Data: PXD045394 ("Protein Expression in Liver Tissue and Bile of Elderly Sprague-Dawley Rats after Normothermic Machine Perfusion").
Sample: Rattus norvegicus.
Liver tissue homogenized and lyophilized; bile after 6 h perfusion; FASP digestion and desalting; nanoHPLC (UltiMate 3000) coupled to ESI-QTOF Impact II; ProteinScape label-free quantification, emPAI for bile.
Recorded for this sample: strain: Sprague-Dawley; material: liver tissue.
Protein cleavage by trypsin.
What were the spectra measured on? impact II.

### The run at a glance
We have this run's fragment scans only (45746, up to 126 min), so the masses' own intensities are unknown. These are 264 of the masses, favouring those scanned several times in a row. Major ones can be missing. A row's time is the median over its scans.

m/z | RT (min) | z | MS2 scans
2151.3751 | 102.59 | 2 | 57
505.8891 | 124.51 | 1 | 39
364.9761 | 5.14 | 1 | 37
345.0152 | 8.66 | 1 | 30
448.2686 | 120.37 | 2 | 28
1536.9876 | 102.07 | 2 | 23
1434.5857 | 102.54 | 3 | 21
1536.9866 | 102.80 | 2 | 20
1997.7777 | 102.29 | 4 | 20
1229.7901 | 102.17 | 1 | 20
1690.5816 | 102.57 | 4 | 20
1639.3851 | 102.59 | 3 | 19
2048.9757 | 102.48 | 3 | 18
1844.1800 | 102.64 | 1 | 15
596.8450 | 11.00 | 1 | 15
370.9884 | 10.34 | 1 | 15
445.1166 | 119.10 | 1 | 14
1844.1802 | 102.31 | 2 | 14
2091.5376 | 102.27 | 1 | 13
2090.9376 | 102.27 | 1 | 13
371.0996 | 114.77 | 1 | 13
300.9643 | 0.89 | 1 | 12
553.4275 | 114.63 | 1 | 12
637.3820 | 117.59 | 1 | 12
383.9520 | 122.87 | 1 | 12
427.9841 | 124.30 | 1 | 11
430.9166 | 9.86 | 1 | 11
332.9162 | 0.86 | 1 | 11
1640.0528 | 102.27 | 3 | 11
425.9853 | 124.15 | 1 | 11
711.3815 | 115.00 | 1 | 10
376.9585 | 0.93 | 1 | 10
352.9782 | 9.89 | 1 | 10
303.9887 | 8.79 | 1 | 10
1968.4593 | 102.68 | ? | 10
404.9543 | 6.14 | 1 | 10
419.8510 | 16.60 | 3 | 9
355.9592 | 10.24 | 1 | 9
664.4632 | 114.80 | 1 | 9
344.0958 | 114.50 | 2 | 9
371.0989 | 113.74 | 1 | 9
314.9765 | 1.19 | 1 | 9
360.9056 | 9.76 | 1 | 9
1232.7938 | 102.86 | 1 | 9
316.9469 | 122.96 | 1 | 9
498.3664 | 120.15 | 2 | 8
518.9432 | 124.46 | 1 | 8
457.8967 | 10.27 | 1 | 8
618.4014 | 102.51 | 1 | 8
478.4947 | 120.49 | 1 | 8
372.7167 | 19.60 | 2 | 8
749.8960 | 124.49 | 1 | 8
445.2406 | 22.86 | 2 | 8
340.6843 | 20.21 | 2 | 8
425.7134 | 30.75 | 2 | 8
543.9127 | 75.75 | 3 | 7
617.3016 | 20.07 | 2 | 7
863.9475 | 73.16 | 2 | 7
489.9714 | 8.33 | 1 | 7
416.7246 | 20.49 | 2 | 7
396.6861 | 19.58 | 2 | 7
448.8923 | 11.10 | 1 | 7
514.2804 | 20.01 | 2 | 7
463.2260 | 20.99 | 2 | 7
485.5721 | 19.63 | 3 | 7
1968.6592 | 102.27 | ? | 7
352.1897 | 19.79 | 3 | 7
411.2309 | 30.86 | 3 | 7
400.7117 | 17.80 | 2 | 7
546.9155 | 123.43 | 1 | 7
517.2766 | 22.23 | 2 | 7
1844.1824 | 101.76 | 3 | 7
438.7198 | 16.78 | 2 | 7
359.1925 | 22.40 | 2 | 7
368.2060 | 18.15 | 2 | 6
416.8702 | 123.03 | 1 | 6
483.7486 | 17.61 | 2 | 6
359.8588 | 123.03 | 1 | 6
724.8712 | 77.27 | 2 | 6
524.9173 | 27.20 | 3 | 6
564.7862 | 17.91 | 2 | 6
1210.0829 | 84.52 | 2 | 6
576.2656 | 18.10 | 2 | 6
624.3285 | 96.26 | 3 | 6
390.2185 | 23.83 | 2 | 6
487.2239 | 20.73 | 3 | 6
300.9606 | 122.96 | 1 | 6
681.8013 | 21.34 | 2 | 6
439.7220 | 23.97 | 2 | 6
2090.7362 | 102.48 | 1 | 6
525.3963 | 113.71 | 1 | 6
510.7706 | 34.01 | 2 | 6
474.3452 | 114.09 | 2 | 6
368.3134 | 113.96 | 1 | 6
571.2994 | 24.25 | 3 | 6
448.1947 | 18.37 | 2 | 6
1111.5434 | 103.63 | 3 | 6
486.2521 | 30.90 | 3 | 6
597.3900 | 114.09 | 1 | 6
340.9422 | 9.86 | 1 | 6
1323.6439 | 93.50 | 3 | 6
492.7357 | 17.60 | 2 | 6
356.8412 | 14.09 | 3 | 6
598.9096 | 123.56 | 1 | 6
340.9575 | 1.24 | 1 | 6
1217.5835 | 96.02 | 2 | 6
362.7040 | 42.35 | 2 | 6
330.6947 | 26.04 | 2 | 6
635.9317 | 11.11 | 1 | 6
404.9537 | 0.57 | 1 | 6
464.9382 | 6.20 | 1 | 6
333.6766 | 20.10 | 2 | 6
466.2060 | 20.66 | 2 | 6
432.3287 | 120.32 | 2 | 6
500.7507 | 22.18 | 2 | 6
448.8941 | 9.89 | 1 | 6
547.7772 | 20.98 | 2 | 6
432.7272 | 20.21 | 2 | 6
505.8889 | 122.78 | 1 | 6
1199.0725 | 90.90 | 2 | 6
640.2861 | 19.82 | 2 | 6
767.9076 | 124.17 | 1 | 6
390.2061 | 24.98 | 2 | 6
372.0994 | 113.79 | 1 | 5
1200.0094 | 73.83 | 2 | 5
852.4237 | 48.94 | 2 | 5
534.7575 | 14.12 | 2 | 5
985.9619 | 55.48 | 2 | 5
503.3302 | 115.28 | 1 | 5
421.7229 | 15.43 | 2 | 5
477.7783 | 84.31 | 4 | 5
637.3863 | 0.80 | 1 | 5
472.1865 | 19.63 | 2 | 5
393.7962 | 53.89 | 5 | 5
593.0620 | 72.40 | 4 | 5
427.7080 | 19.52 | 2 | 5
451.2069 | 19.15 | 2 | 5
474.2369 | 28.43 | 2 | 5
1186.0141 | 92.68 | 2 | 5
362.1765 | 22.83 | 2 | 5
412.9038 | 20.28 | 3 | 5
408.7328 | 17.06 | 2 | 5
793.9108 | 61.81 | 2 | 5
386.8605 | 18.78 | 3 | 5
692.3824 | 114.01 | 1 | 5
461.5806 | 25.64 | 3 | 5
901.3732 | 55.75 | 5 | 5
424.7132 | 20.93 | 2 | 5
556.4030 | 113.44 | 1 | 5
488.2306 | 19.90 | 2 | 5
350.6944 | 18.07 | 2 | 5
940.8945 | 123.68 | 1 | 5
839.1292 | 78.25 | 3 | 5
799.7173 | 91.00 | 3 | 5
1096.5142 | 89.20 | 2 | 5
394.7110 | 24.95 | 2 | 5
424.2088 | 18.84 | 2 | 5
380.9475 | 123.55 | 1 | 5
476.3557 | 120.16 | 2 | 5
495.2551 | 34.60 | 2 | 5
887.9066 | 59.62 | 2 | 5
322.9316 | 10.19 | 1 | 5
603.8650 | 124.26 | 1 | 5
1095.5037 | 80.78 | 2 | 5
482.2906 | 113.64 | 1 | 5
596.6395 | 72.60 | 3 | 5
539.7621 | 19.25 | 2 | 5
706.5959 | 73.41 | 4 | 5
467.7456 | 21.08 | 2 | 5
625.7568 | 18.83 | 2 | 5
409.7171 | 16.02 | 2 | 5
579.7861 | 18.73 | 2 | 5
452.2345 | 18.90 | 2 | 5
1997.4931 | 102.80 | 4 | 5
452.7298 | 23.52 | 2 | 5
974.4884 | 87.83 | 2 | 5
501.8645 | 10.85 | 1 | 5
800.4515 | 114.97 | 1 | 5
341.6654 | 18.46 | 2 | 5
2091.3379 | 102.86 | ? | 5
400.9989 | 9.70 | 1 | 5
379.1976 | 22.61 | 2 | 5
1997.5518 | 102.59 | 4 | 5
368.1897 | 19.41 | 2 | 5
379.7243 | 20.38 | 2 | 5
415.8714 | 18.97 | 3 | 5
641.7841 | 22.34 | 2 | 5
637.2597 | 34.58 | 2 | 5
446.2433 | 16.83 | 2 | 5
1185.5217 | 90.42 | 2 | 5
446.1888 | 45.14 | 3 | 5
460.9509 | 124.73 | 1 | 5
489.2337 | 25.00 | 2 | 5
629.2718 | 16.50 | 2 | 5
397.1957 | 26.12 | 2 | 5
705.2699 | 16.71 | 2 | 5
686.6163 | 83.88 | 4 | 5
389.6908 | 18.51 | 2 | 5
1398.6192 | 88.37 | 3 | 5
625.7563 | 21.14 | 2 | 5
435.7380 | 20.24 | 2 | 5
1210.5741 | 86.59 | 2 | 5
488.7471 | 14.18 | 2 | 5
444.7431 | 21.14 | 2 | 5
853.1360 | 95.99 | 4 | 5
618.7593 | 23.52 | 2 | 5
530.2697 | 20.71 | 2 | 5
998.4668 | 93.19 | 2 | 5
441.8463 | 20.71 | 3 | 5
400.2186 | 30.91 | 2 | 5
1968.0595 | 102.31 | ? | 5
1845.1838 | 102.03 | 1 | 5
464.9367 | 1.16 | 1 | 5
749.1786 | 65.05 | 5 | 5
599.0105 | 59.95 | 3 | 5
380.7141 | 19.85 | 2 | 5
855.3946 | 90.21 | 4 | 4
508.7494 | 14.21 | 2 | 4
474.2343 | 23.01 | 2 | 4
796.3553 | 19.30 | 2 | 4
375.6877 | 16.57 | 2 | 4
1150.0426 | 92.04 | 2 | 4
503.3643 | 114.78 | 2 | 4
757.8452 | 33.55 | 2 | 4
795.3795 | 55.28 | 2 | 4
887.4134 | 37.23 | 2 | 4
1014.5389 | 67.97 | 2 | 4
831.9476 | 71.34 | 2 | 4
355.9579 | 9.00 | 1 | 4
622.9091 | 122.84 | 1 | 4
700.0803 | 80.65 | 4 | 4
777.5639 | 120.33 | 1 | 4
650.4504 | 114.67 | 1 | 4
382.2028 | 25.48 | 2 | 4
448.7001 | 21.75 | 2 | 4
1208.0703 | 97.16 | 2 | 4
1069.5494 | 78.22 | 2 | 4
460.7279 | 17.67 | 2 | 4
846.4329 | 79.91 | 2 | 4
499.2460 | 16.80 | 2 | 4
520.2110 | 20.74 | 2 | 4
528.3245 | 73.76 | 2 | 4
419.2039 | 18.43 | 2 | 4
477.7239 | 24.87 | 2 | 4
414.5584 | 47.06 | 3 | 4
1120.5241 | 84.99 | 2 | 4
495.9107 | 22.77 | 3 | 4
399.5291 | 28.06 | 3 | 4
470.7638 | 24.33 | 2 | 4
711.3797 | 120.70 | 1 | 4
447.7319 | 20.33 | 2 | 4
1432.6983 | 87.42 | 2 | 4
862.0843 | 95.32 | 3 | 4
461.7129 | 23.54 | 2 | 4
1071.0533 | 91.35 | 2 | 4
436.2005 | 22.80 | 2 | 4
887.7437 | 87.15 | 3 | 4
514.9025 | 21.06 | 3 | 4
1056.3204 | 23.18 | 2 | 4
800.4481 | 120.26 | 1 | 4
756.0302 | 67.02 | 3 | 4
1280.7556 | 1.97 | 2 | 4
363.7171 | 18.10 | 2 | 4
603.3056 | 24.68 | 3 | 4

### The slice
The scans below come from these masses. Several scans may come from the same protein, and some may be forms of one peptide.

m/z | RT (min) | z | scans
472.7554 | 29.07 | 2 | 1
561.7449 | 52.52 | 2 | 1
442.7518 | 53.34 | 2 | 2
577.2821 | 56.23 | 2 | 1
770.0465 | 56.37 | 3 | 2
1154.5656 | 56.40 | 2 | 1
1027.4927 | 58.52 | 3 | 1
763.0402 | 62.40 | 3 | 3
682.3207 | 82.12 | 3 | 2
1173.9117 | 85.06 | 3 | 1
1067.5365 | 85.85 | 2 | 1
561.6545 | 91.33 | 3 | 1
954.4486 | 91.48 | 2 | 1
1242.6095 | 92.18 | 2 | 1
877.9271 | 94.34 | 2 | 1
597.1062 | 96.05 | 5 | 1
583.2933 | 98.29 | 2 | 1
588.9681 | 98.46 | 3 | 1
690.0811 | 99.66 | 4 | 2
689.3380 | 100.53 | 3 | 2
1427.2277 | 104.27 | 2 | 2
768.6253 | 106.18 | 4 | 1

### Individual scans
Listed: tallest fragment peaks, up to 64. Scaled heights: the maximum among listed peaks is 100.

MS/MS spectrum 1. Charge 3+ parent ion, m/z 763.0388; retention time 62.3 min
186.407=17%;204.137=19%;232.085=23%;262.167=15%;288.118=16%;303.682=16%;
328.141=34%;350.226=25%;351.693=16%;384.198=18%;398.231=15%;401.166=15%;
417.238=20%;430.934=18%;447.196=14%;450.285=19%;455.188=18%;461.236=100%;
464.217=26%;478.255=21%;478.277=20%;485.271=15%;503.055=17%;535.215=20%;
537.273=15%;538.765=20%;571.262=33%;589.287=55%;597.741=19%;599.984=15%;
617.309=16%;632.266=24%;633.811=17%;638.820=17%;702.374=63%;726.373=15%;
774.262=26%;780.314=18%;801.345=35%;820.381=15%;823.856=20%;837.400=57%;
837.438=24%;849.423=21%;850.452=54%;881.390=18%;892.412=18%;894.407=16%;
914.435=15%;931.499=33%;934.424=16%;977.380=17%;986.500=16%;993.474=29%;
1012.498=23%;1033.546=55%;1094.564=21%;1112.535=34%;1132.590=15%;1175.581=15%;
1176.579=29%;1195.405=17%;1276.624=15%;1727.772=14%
Assignment: VHLQQSGSFQYYFLQGQEK (0.90)
Source protein: Glycogen debranching enzyme (Agl, A6HVA9)
Peak assignments: y4 at 461.236; y5 at 589.287; y6 at 702.374; y6^2 at 351.693; y8 at 1012.498; y9 at 1175.581; b4 at 478.277; b8 at 837.438; b10 at 1112.535; b8-NH3 at 820.381; a4 at 450.285

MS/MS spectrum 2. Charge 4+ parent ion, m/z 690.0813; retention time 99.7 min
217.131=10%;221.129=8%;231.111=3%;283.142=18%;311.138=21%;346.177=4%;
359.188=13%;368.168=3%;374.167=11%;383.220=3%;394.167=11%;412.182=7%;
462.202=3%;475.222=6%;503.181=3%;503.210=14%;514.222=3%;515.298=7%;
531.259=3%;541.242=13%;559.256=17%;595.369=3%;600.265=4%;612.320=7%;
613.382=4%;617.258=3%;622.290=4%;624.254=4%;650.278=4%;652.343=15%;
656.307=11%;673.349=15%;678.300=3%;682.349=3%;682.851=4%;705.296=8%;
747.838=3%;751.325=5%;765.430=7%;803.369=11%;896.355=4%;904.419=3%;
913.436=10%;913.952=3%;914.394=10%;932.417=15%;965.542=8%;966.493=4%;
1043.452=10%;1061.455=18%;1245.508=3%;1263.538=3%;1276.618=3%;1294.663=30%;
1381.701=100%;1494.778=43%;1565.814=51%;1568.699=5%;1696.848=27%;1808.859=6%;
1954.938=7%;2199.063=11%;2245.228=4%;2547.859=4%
Assignment: YFTFPFEEMALSAEESLLHRPDK (0.99)
Source protein: Glycogen debranching enzyme (Agl, A6HVA9)
Peak assignments: y3 at 359.188; y4 at 515.298; y5 at 652.343; y6 at 765.430; y6^2 at 383.220; y8 at 965.542; y10^2 at 612.320; y11 at 1294.663; y12 at 1381.701; y13 at 1494.778; y14 at 1565.814; y15 at 1696.848; y16^2 at 913.436; y17 at 1954.938; y19 at 2199.063; b2 at 311.138; b3 at 412.182; b4 at 559.256; b5 at 656.307; b6 at 803.369; b7 at 932.417; b8 at 1061.455; b10 at 1263.538; y12-H2O^2 at 682.349; y12-NH3^2 at 682.851; y16-NH3 at 1808.859; b3-H2O at 394.167; b4-H2O at 541.242; b7-H2O at 914.394; b8-H2O at 1043.452; b10-H2O at 1245.508; a2 at 283.142; a4 at 531.259; a7 at 904.419; internal TFP at 346.177; internal PFE at 374.167; internal PFEE at 503.210

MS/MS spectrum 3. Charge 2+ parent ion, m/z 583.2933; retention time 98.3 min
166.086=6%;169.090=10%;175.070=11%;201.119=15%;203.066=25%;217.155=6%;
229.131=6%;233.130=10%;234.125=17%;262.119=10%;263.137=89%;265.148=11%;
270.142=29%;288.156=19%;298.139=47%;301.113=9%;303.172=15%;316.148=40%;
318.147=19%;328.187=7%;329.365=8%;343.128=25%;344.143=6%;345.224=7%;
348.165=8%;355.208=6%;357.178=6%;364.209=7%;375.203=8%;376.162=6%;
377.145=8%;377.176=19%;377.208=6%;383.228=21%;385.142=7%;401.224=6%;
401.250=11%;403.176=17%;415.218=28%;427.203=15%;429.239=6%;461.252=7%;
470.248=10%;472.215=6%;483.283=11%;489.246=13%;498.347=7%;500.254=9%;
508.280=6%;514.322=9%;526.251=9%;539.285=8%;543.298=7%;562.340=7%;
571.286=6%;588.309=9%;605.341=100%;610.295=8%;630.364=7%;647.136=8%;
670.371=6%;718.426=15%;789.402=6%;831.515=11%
Assignment: DSIVLNFNPF (0.99)
Source protein: Carnitine O-palmitoyltransferase 2, mitochondrial (Cpt2, P18886)
Peak assignments: y1 at 166.086; y2 at 263.137; y3 at 377.176; b2 at 203.066; b3 at 316.148; b4 at 415.218; b7 at 789.402; b3-H2O at 298.139; a2 at 175.070; a3 at 288.156; internal LNF at 375.203; internal NFN at 376.162; internal LNFN at 489.246

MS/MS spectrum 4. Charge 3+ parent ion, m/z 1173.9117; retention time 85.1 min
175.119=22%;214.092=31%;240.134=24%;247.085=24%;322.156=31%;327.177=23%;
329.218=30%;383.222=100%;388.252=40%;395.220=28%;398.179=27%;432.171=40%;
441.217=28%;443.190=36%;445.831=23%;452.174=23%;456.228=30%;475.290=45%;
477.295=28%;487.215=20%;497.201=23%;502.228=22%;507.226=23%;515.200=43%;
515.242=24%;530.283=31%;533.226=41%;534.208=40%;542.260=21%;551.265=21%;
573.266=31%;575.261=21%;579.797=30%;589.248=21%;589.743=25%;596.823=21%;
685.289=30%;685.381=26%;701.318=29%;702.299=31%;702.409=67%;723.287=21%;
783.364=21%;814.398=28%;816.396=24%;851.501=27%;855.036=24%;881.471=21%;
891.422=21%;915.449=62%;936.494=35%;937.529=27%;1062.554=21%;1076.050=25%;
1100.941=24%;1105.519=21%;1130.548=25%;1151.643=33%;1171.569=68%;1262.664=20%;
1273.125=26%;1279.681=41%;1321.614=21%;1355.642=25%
Assignment: DSTQTPAITPQSQPAATNSSASVETLSFNLSGALK (0.90)
Source protein: Carnitine O-palmitoyltransferase 2, mitochondrial (Cpt2, P18886)
Peak assignments: y4 at 388.252; y5 at 475.290; y7 at 702.409; y12 at 1279.681; b4 at 432.171; b5 at 533.226; b7 at 701.318; b8 at 814.398; b9 at 915.449; b13 at 1355.642; y7-NH3 at 685.381; y12-NH3 at 1262.664; b5-H2O at 515.200; internal PAA at 240.134; internal PAATNS at 542.260

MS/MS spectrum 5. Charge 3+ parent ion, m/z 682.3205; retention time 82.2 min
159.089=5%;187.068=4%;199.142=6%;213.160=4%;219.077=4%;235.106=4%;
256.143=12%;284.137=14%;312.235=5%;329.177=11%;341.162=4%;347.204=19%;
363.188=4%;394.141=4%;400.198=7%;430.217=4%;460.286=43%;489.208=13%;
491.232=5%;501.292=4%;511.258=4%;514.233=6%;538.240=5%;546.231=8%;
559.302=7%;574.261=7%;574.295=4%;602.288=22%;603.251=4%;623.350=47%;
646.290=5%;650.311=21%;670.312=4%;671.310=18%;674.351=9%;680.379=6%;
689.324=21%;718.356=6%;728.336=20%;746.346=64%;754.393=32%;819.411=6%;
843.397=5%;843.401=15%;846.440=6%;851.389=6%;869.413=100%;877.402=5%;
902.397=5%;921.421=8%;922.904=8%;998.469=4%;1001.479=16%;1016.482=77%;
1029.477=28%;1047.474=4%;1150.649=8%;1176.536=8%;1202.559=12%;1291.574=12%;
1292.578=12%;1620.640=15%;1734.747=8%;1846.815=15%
Assignment: HTSYISGPWFDMYLTAR (0.99)
Source protein: Carnitine O-palmitoyltransferase 2, mitochondrial (Cpt2, P18886)
Peak assignments: y3 at 347.204; y4 at 460.286; y5 at 623.350; y6 at 754.393; y7 at 869.413; y8 at 1016.482; y9 at 1202.559; y10^2 at 650.311; b4 at 489.208; b5 at 602.288; b6 at 689.324; b7 at 746.346; b8 at 843.401; b9 at 1029.477; b10 at 1176.536; b11 at 1291.574; b11^2 at 646.290; y8-H2O at 998.469; y11-NH3^2 at 670.312; b6-H2O at 671.310; b7-H2O at 728.336; a5 at 574.295; a9 at 1001.479; internal PW-CO at 256.143; internal PW at 284.137; internal GPW at 341.162; internal FDM at 394.141; internal PWFD at 546.231; immonium W at 159.089; b11+i at 1292.578

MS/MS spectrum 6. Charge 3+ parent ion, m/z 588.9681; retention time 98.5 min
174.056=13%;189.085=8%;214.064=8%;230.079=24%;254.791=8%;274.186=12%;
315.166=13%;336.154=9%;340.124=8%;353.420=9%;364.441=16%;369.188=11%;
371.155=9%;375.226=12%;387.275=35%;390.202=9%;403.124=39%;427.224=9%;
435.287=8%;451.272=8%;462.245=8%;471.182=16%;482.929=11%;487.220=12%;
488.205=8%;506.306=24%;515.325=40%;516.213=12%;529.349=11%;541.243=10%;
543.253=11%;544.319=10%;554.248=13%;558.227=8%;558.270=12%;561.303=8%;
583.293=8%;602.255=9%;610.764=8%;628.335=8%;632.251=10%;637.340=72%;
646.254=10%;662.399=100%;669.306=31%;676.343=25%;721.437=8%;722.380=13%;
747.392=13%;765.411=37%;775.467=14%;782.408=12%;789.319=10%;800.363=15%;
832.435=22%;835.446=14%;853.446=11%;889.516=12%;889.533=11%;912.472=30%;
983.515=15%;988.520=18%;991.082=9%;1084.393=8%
Assignment: SPDAVAQLAFQMAFLR (0.90)
Source protein: Carnitine O-palmitoyltransferase 2, mitochondrial (Cpt2, P18886)
Peak assignments: y4 at 506.306; y5 at 637.340; y6 at 765.411; y7 at 912.472; y8 at 983.515; b4 at 371.155; b8 at 782.408; b9 at 853.446; b9-H2O at 835.446; p-NH3^3 at 583.293

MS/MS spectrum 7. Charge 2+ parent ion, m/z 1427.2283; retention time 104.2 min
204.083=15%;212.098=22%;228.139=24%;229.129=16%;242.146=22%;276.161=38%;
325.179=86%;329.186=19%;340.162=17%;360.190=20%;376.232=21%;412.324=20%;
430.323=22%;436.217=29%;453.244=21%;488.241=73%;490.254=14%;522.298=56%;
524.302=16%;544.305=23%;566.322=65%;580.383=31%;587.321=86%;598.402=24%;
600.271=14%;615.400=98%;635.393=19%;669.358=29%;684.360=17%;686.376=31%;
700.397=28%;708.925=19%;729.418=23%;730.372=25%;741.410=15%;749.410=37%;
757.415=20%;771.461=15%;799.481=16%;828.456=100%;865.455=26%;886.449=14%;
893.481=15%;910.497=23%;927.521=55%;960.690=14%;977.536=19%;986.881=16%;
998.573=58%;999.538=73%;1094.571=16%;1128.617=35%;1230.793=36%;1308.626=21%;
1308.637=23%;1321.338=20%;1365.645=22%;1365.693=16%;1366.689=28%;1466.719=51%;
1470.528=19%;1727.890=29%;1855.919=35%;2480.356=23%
Assignment: LQPNLYVVAELFTGSEDLDNIFVTR (0.99)
Source protein: Glycogen debranching enzyme (Agl, A6HVA9)
Peak assignments: y2 at 276.161; y4 at 522.298; y5 at 635.393; y8 at 977.536; y11 at 1308.637; y12 at 1365.645; y13 at 1466.719; y16 at 1855.919; b2 at 242.146; b4 at 453.244; b5 at 566.322; b7 at 828.456; b8 at 927.521; b9 at 998.573; b4-NH3 at 436.217; b8-NH3 at 910.497; internal QPN at 340.162

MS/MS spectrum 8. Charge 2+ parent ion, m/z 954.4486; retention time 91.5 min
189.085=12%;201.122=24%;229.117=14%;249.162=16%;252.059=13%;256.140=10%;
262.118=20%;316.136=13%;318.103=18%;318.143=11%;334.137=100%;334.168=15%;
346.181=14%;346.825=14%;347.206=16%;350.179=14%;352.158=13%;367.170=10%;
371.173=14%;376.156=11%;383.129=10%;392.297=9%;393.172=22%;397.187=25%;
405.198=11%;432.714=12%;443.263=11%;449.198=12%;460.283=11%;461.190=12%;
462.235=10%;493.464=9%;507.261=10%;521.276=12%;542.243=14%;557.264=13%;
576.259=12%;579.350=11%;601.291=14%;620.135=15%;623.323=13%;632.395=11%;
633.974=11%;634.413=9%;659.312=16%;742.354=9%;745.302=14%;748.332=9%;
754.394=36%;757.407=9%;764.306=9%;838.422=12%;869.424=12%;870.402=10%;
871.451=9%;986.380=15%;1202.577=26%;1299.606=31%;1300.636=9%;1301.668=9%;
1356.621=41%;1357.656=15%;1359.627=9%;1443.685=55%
Against scan 5, this peptide measures about 137.06 Da lighter. Recurring here: that scan's y3, y4, y6, y7 and y9.
Assignment: TSYISGPWFDMYLTAR (0.99)
Source protein: Carnitine O-palmitoyltransferase 2, mitochondrial (Cpt2, P18886)
Peak assignments: y3 at 347.206; y4 at 460.283; y6 at 754.394; y7 at 869.424; y9 at 1202.577; y10 at 1299.606; y11 at 1356.621; y12 at 1443.685; b2 at 189.085; y4-NH3 at 443.263; b3-H2O at 334.137

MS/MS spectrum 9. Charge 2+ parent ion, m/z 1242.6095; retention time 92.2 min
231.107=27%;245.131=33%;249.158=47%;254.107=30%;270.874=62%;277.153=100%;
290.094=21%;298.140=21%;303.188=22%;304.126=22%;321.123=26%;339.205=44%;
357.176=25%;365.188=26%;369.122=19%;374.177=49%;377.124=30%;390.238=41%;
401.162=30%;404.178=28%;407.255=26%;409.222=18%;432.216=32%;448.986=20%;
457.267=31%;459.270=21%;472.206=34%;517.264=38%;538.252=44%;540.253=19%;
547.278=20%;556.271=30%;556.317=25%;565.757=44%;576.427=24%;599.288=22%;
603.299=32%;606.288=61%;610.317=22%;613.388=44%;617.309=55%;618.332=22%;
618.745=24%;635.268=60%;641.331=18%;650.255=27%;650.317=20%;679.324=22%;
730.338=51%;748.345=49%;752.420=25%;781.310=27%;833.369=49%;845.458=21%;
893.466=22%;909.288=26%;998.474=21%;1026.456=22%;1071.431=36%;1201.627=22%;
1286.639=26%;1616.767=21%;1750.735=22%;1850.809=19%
Assignment: YILSDSSPVPEFPVAYLTSENR (0.60); alternatively something else (0.40)
Source protein: Carnitine O-palmitoyltransferase 2, mitochondrial (Cpt2, P18886), if the peptide is right
Peak assignments: y5 at 606.288; b2 at 277.153; b3 at 390.238; b6 at 679.324; b7-H2O at 748.345; a2 at 249.158

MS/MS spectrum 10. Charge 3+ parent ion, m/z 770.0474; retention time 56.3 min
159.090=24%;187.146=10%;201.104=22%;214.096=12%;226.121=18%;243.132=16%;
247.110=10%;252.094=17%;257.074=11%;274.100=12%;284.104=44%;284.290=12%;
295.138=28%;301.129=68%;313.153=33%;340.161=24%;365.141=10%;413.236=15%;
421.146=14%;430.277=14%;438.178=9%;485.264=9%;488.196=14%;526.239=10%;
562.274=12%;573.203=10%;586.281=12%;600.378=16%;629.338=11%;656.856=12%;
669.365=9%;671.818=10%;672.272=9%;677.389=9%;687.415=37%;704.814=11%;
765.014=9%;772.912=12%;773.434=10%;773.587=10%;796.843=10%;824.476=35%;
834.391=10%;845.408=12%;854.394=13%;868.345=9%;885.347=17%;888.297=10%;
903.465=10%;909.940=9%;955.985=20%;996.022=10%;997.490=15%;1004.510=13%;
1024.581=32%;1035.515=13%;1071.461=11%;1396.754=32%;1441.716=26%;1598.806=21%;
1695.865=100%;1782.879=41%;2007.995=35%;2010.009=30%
Assignment: WNPGASPSDTGDVSIHSGIIAAR (0.99)
Source protein: Glycogen debranching enzyme (Agl, A6HVA9)
Peak assignments: y4 at 430.277; y6 at 600.378; y7 at 687.415; y8 at 824.476; y10 at 1024.581; y14 at 1396.754; y16 at 1598.806; y17 at 1695.865; y18 at 1782.879; y20^2 at 955.985; y21 at 2007.995; y21^2 at 1004.510; b2 at 301.129; b5 at 526.239; b2-NH3 at 284.104; b4-NH3 at 438.178; internal PGA at 226.121; internal PGAS at 313.153; internal NPGA at 340.161; immonium W at 159.090

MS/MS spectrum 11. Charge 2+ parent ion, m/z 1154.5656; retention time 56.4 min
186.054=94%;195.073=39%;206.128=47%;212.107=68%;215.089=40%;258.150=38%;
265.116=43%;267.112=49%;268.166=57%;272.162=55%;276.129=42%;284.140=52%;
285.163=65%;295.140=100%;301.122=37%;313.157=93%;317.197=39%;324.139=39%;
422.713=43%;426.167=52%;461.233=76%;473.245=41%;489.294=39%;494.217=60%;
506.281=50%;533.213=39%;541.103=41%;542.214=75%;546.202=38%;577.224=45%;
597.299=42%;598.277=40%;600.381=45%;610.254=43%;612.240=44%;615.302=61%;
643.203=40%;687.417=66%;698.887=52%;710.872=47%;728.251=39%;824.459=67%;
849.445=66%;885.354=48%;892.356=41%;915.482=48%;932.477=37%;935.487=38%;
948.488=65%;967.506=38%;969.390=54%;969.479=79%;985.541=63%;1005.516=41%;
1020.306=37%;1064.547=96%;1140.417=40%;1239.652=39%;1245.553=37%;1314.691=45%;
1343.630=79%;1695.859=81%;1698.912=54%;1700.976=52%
Same neutral mass as scan 10, at another charge and at about the same time. Shared peaks include that scan's y6, y7, y8 and y17.
Assignment: WNPGASPSDTGDVSIHSGIIAAR (0.90)
Source protein: Glycogen debranching enzyme (Agl, A6HVA9)
Peak assignments: y3 at 317.197; y6 at 600.381; y7 at 687.417; y8 at 824.459; y14^2 at 698.887; y17 at 1695.859

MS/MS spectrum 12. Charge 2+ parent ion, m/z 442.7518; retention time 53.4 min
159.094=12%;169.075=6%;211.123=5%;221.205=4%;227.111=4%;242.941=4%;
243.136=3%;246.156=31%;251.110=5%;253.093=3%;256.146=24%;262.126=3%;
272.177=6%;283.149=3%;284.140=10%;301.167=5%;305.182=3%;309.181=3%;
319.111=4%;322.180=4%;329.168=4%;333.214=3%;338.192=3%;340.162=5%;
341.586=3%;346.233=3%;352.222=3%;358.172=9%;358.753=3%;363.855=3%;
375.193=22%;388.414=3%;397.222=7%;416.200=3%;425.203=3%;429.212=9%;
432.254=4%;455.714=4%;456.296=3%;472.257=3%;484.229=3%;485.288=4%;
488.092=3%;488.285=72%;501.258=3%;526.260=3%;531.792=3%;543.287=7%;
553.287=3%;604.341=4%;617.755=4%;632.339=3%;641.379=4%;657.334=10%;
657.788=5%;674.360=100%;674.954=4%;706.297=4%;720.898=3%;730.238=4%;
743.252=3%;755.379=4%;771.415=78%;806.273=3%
Assignment: LPWLEAR (0.99)
Source protein: Clathrin heavy chain 1 (Cltc, P11442)
Peak assignments: y2 at 246.156; y3 at 375.193; y4 at 488.285; y5 at 674.360; y6 at 771.415; b3 at 397.222; y3-NH3 at 358.172; y5-NH3 at 657.334; y5-NH3^2 at 329.168; internal PW-CO at 256.146; internal PW at 284.140; internal WLE at 429.212; immonium W at 159.094

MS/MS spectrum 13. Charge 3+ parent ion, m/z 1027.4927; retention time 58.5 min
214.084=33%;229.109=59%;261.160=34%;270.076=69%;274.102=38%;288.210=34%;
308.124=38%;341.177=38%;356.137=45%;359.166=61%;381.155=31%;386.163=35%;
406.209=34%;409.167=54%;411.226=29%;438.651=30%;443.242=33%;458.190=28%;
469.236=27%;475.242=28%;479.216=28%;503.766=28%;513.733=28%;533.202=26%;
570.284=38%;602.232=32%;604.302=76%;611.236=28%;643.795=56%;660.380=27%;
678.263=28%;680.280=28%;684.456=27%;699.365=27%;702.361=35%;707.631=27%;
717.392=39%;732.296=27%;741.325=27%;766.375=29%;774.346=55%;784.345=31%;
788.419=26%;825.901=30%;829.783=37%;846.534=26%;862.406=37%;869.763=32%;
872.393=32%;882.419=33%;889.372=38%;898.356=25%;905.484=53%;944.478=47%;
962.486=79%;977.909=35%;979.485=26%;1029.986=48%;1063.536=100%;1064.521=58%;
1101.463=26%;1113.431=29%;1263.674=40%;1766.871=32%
Assignment: SSVDSSTAENHSLSGSLTGSLTGSTLSSASPR (0.60); alternatively something else (0.40)
Source protein: 5'-AMP-activated protein kinase catalytic subunit alpha-2 (Prkaa2, Q09137), if the peptide is right
Peak assignments: y6 at 604.302; y7 at 717.392; y9 at 905.484; y10 at 962.486; y11 at 1063.536; y13 at 1263.674; y7-H2O at 699.365; y10-H2O at 944.478; y15-H2O^2 at 702.361; b5-H2O at 458.190; b18-NH3^2 at 872.393; internal ENH at 381.155

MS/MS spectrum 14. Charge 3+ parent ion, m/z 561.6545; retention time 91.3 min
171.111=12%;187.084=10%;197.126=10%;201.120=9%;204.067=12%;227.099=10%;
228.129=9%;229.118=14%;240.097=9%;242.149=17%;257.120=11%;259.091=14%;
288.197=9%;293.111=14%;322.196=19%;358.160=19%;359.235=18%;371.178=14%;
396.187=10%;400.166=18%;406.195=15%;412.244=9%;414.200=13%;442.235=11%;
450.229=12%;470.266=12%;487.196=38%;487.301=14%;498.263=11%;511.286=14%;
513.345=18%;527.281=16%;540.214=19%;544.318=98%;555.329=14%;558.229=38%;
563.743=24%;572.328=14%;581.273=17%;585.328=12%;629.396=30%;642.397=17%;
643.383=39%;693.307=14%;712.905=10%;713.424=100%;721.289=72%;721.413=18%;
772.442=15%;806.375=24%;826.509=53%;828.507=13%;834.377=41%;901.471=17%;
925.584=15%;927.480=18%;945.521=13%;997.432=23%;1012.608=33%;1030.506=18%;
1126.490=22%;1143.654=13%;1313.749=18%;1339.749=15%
Assignment: AGLQGLMSVLAEIRPK (0.99)
Source protein: Glycogen debranching enzyme (Agl, A6HVA9)
Peak assignments: y4 at 513.345; y5 at 642.397; y6 at 713.424; y7 at 826.509; y8 at 925.584; y9 at 1012.608; y10 at 1143.654; y10^2 at 572.328; y12 at 1313.749; y13^2 at 721.413; b3 at 242.149; y13-NH3^2 at 712.905; internal AEIR at 470.266

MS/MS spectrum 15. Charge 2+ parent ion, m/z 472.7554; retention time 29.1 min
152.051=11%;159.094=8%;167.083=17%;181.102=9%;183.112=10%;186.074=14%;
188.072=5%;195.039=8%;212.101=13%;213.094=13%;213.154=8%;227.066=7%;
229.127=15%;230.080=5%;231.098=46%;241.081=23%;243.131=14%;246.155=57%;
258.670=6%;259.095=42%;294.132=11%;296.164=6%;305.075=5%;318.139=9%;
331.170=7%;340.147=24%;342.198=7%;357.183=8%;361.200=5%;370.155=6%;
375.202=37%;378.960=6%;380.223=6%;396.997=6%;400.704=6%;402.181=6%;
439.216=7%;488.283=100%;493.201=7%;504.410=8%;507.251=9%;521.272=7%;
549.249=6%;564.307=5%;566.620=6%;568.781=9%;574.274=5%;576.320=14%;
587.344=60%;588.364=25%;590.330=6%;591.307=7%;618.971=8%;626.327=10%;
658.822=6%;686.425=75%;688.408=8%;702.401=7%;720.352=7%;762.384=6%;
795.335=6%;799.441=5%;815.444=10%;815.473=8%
Assignment: EEVVLEAR (0.99)
Source protein: Glycogen debranching enzyme (Agl, A6HVA9)
Peak assignments: y2 at 246.155; y3 at 375.202; y4 at 488.283; y5 at 587.344; y6 at 686.425; y7 at 815.473; b2 at 259.095; y2-NH3 at 229.127; y3-H2O at 357.183; b2-H2O at 241.081; b3-H2O at 340.147; b4-H2O at 439.216; a2 at 231.098

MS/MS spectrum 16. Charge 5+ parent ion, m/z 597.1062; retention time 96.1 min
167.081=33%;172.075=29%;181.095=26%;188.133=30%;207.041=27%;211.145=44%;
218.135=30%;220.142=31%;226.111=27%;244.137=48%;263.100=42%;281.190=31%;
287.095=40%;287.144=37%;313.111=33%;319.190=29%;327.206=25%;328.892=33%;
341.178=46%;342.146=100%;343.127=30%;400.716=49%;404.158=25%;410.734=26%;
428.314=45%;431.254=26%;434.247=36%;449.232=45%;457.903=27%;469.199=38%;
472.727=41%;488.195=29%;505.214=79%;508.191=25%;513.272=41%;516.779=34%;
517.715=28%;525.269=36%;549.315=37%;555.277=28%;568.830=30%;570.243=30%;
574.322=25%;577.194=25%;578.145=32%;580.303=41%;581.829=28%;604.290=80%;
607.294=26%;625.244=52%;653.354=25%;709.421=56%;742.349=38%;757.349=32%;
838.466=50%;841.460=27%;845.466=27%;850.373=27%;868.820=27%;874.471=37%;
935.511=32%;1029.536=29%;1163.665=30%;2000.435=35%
Assignment: GHFYVFDVLDQDGNIVNPLEIQAHLK (0.60); alternatively something else (0.40)
Source protein: Carnitine O-palmitoyltransferase 2, mitochondrial (Cpt2, P18886), if the peptide is right
Peak assignments: y6 at 709.421; y7 at 838.466; y10^2 at 581.829; b3 at 342.146; b4 at 505.214; b5 at 604.290; y7-H2O^2 at 410.734

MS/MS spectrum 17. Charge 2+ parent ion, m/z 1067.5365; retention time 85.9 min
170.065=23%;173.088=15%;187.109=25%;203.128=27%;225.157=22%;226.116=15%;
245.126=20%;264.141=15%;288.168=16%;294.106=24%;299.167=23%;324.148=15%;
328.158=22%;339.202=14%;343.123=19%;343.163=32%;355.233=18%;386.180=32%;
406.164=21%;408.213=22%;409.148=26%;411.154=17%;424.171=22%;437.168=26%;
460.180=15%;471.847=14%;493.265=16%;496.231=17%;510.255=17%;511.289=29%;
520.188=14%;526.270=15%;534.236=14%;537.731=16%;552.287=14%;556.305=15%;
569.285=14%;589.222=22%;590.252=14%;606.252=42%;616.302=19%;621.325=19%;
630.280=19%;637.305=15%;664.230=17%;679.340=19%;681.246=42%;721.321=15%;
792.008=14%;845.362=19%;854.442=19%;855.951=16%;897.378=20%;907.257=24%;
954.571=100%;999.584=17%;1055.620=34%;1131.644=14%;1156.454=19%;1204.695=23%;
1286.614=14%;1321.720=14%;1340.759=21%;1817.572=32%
Assignment: ESGYNMIHFTPLQALGLSR (0.60); alternatively something else (0.40)
Source protein: Glycogen debranching enzyme (Agl, A6HVA9), if the peptide is right
Peak assignments: y9 at 954.571; y10 at 1055.620; b4 at 437.168; y2-NH3 at 245.126; y12-H2O at 1321.720; b6-H2O at 664.230; b11-H2O^2 at 630.280

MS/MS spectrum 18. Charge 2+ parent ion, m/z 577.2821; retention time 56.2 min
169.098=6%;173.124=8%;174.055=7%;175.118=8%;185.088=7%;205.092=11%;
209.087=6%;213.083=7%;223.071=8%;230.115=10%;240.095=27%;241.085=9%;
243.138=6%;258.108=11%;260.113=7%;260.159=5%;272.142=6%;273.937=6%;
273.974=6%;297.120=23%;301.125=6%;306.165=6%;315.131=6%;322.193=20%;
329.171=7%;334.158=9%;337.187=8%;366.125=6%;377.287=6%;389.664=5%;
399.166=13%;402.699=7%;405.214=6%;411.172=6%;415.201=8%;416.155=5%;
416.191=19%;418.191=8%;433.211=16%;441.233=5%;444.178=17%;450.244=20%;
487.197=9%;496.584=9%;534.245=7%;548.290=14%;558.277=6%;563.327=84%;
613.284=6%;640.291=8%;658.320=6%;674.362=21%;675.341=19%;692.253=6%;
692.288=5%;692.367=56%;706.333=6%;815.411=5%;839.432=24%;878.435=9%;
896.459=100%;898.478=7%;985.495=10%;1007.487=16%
Assignment: EQGFELQFR (0.99)
Source protein: Glycogen debranching enzyme (Agl, A6HVA9)
Peak assignments: y1 at 175.118; y3 at 450.244; y4 at 563.327; y5 at 692.367; y6 at 839.432; y7 at 896.459; b2 at 258.108; b3 at 315.131; y3-NH3 at 433.211; y5-H2O at 674.362; y5-NH3 at 675.341; y7-H2O at 878.435; y8-NH3 at 1007.487; b2-H2O at 240.095; b2-NH3 at 241.085; b3-H2O at 297.120; a2 at 230.115

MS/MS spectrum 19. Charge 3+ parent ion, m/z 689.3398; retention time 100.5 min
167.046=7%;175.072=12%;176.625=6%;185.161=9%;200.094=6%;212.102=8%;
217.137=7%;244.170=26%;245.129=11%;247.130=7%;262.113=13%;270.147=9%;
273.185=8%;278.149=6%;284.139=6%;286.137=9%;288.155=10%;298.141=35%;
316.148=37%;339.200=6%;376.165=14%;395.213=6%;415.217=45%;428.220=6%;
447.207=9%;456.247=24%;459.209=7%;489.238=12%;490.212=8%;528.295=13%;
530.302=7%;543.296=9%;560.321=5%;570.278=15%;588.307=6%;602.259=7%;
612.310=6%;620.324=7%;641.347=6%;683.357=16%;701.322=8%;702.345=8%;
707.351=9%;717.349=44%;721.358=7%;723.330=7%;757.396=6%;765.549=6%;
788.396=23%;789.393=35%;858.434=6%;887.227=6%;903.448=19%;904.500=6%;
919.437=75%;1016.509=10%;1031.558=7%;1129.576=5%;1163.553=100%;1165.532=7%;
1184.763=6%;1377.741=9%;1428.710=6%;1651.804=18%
Against scan 3, the neutral mass is about 900.43 Da heavier. Shared peaks include that scan's b3 and b4. Moved by the same mass: scan 3's y2 to 1163.553 (y10 here).
Assignment: DSIVLNFNPFMAFNPDPK (0.99)
Source protein: Carnitine O-palmitoyltransferase 2, mitochondrial (Cpt2, P18886)
Peak assignments: y2 at 244.170; y4 at 456.247; y5 at 570.278; y6 at 717.349; y7 at 788.396; y8 at 919.437; y10 at 1163.553; y14 at 1651.804; b3 at 316.148; b4 at 415.217; b5 at 528.295; b8 at 903.448; b3-H2O at 298.141; b10-H2O at 1129.576; a2 at 175.072; a3 at 288.155; internal NP at 212.102; internal PF at 245.129; internal PFM at 376.165; internal PFMA at 447.207; internal NPFM at 490.212

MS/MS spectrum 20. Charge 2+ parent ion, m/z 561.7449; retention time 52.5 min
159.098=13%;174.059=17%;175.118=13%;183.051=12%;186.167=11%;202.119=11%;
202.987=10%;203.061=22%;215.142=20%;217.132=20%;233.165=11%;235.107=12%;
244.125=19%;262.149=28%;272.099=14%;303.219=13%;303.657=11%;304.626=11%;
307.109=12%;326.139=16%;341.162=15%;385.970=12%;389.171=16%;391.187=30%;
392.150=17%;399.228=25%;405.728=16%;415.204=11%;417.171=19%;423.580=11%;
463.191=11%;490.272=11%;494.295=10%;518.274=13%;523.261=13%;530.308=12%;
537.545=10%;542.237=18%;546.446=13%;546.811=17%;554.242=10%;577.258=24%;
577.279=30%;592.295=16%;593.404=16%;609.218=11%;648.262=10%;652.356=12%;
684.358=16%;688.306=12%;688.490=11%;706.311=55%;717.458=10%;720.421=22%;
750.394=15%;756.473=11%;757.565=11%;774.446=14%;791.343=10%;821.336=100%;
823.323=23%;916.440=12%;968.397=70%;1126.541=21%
Assignment: GPFDEWESR (0.99)
Source protein: Glycogen debranching enzyme (Agl, A6HVA9)
Peak assignments: y1 at 175.118; y2 at 262.149; y3 at 391.187; y4 at 577.279; y5 at 706.311; y6 at 821.336; y7 at 968.397; b4 at 417.171; y5-H2O at 688.306

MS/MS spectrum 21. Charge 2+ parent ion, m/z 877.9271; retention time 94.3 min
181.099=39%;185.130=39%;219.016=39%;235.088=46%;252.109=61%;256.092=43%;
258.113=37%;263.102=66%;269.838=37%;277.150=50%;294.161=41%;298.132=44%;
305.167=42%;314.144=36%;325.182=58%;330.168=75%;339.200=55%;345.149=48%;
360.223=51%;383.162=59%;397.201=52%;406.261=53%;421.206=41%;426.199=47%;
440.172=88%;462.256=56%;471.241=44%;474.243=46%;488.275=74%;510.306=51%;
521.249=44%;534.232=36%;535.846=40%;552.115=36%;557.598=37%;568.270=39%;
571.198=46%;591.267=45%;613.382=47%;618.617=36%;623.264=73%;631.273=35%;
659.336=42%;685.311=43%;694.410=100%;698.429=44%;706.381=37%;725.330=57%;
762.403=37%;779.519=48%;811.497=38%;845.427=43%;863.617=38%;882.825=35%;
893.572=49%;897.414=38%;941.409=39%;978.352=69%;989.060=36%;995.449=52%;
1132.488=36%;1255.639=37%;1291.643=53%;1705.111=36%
Assignment: not identified

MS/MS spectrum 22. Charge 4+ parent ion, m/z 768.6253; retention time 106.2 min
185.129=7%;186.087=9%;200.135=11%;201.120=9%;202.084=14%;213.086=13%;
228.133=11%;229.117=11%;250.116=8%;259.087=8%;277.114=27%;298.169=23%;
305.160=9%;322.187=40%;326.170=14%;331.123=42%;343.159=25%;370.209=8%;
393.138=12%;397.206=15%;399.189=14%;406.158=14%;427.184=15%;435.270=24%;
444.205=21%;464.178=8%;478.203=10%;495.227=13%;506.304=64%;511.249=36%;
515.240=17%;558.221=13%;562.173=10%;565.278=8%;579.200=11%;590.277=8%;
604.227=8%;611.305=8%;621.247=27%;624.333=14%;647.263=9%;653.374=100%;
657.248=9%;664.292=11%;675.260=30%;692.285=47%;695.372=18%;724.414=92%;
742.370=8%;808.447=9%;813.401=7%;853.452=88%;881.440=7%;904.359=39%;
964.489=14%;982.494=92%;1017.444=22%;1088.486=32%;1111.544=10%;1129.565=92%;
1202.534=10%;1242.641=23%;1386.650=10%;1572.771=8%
Assignment: LDNYDAPDIANIAISNELFEEAFAIFR (0.99)
Source protein: Clathrin heavy chain 1 (Cltc, P11442)
Peak assignments: y2 at 322.187; y3 at 435.270; y4 at 506.304; y5 at 653.374; y6 at 724.414; y7 at 853.452; y8 at 982.494; y9 at 1129.565; y9^2 at 565.278; y10 at 1242.641; y13 at 1572.771; b2 at 229.117; b3 at 343.159; b5 at 621.247; b6 at 692.285; b8 at 904.359; b9 at 1017.444; b10 at 1088.486; b11 at 1202.534; b13 at 1386.650; y2-NH3 at 305.160; y8-H2O at 964.489; y9-H2O at 1111.544; b5-NH3 at 604.227; b6-NH3 at 675.260; a2 at 201.120; a6 at 664.292; internal IA at 185.129; internal AN at 186.087; internal PD at 213.086; internal NI at 228.133; internal FE at 277.114; internal PDI at 326.170; internal SNE at 331.123; internal ANIA at 370.209; internal DNY at 393.138; internal APDI at 397.206; internal FEE at 406.158; internal ISNE at 444.205; internal NYDA at 464.178; internal PDIAN at 511.249; internal PDIANI at 624.333

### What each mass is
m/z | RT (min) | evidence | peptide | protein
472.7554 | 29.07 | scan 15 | EEVVLEAR | Agl
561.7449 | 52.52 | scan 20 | GPFDEWESR | Agl
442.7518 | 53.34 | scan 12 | LPWLEAR | Cltc
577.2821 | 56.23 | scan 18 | EQGFELQFR | Agl
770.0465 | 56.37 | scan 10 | WNPGASPSDTGDVSIHSGIIAAR | Agl
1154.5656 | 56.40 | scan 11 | WNPGASPSDTGDVSIHSGIIAAR | Agl
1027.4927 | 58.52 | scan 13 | SSVDSSTAENHSLSGSLTGSLTGSTLSSASPR (uncertain) | Prkaa2, if the peptide is right
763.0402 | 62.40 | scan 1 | VHLQQSGSFQYYFLQGQEK | Agl
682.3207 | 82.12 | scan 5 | HTSYISGPWFDMYLTAR | Cpt2
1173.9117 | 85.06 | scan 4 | DSTQTPAITPQSQPAATNSSASVETLSFNLSGALK | Cpt2
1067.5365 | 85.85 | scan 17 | ESGYNMIHFTPLQALGLSR (uncertain) | Agl, if the peptide is right
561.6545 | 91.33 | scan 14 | AGLQGLMSVLAEIRPK | Agl
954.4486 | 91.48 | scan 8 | TSYISGPWFDMYLTAR | Cpt2
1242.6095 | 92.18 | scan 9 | YILSDSSPVPEFPVAYLTSENR (uncertain) | Cpt2, if the peptide is right
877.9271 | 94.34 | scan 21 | unknown | -
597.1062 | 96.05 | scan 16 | GHFYVFDVLDQDGNIVNPLEIQAHLK (uncertain) | Cpt2, if the peptide is right
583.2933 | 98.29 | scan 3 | DSIVLNFNPF | Cpt2
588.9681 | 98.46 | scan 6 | SPDAVAQLAFQMAFLR | Cpt2
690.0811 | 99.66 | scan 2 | YFTFPFEEMALSAEESLLHRPDK | Agl
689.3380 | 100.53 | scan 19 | DSIVLNFNPFMAFNPDPK | Cpt2
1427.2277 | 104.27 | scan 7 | LQPNLYVVAELFTGSEDLDNIFVTR | Agl
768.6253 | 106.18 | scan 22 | LDNYDAPDIANIAISNELFEEAFAIFR | Cltc

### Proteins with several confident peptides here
- Scans 1, 2, 7, 10, 11, 14, 15, 18 and 20: 8 peptides of Glycogen debranching enzyme (Agl, A6HVA9). These scans cover residues 26-34, 83-101, 138-146, 429-451, 546-570, 680-702, 773-780 and 934-949 of its 1532 residues. Scan 17 may belong here too.
- Scans 3, 4, 5, 6, 8 and 19: 6 peptides of Carnitine O-palmitoyltransferase 2, mitochondrial (Cpt2, P18886). These scans cover residues 108-142, 390-424 and 462-477 of its 658 residues. Scans 9 and 16 may belong here too.
- Scans 12 and 22: 2 peptides of Clathrin heavy chain 1 (Cltc, P11442). These scans cover residues 859-865 and 1047-1073 of its 1675 residues.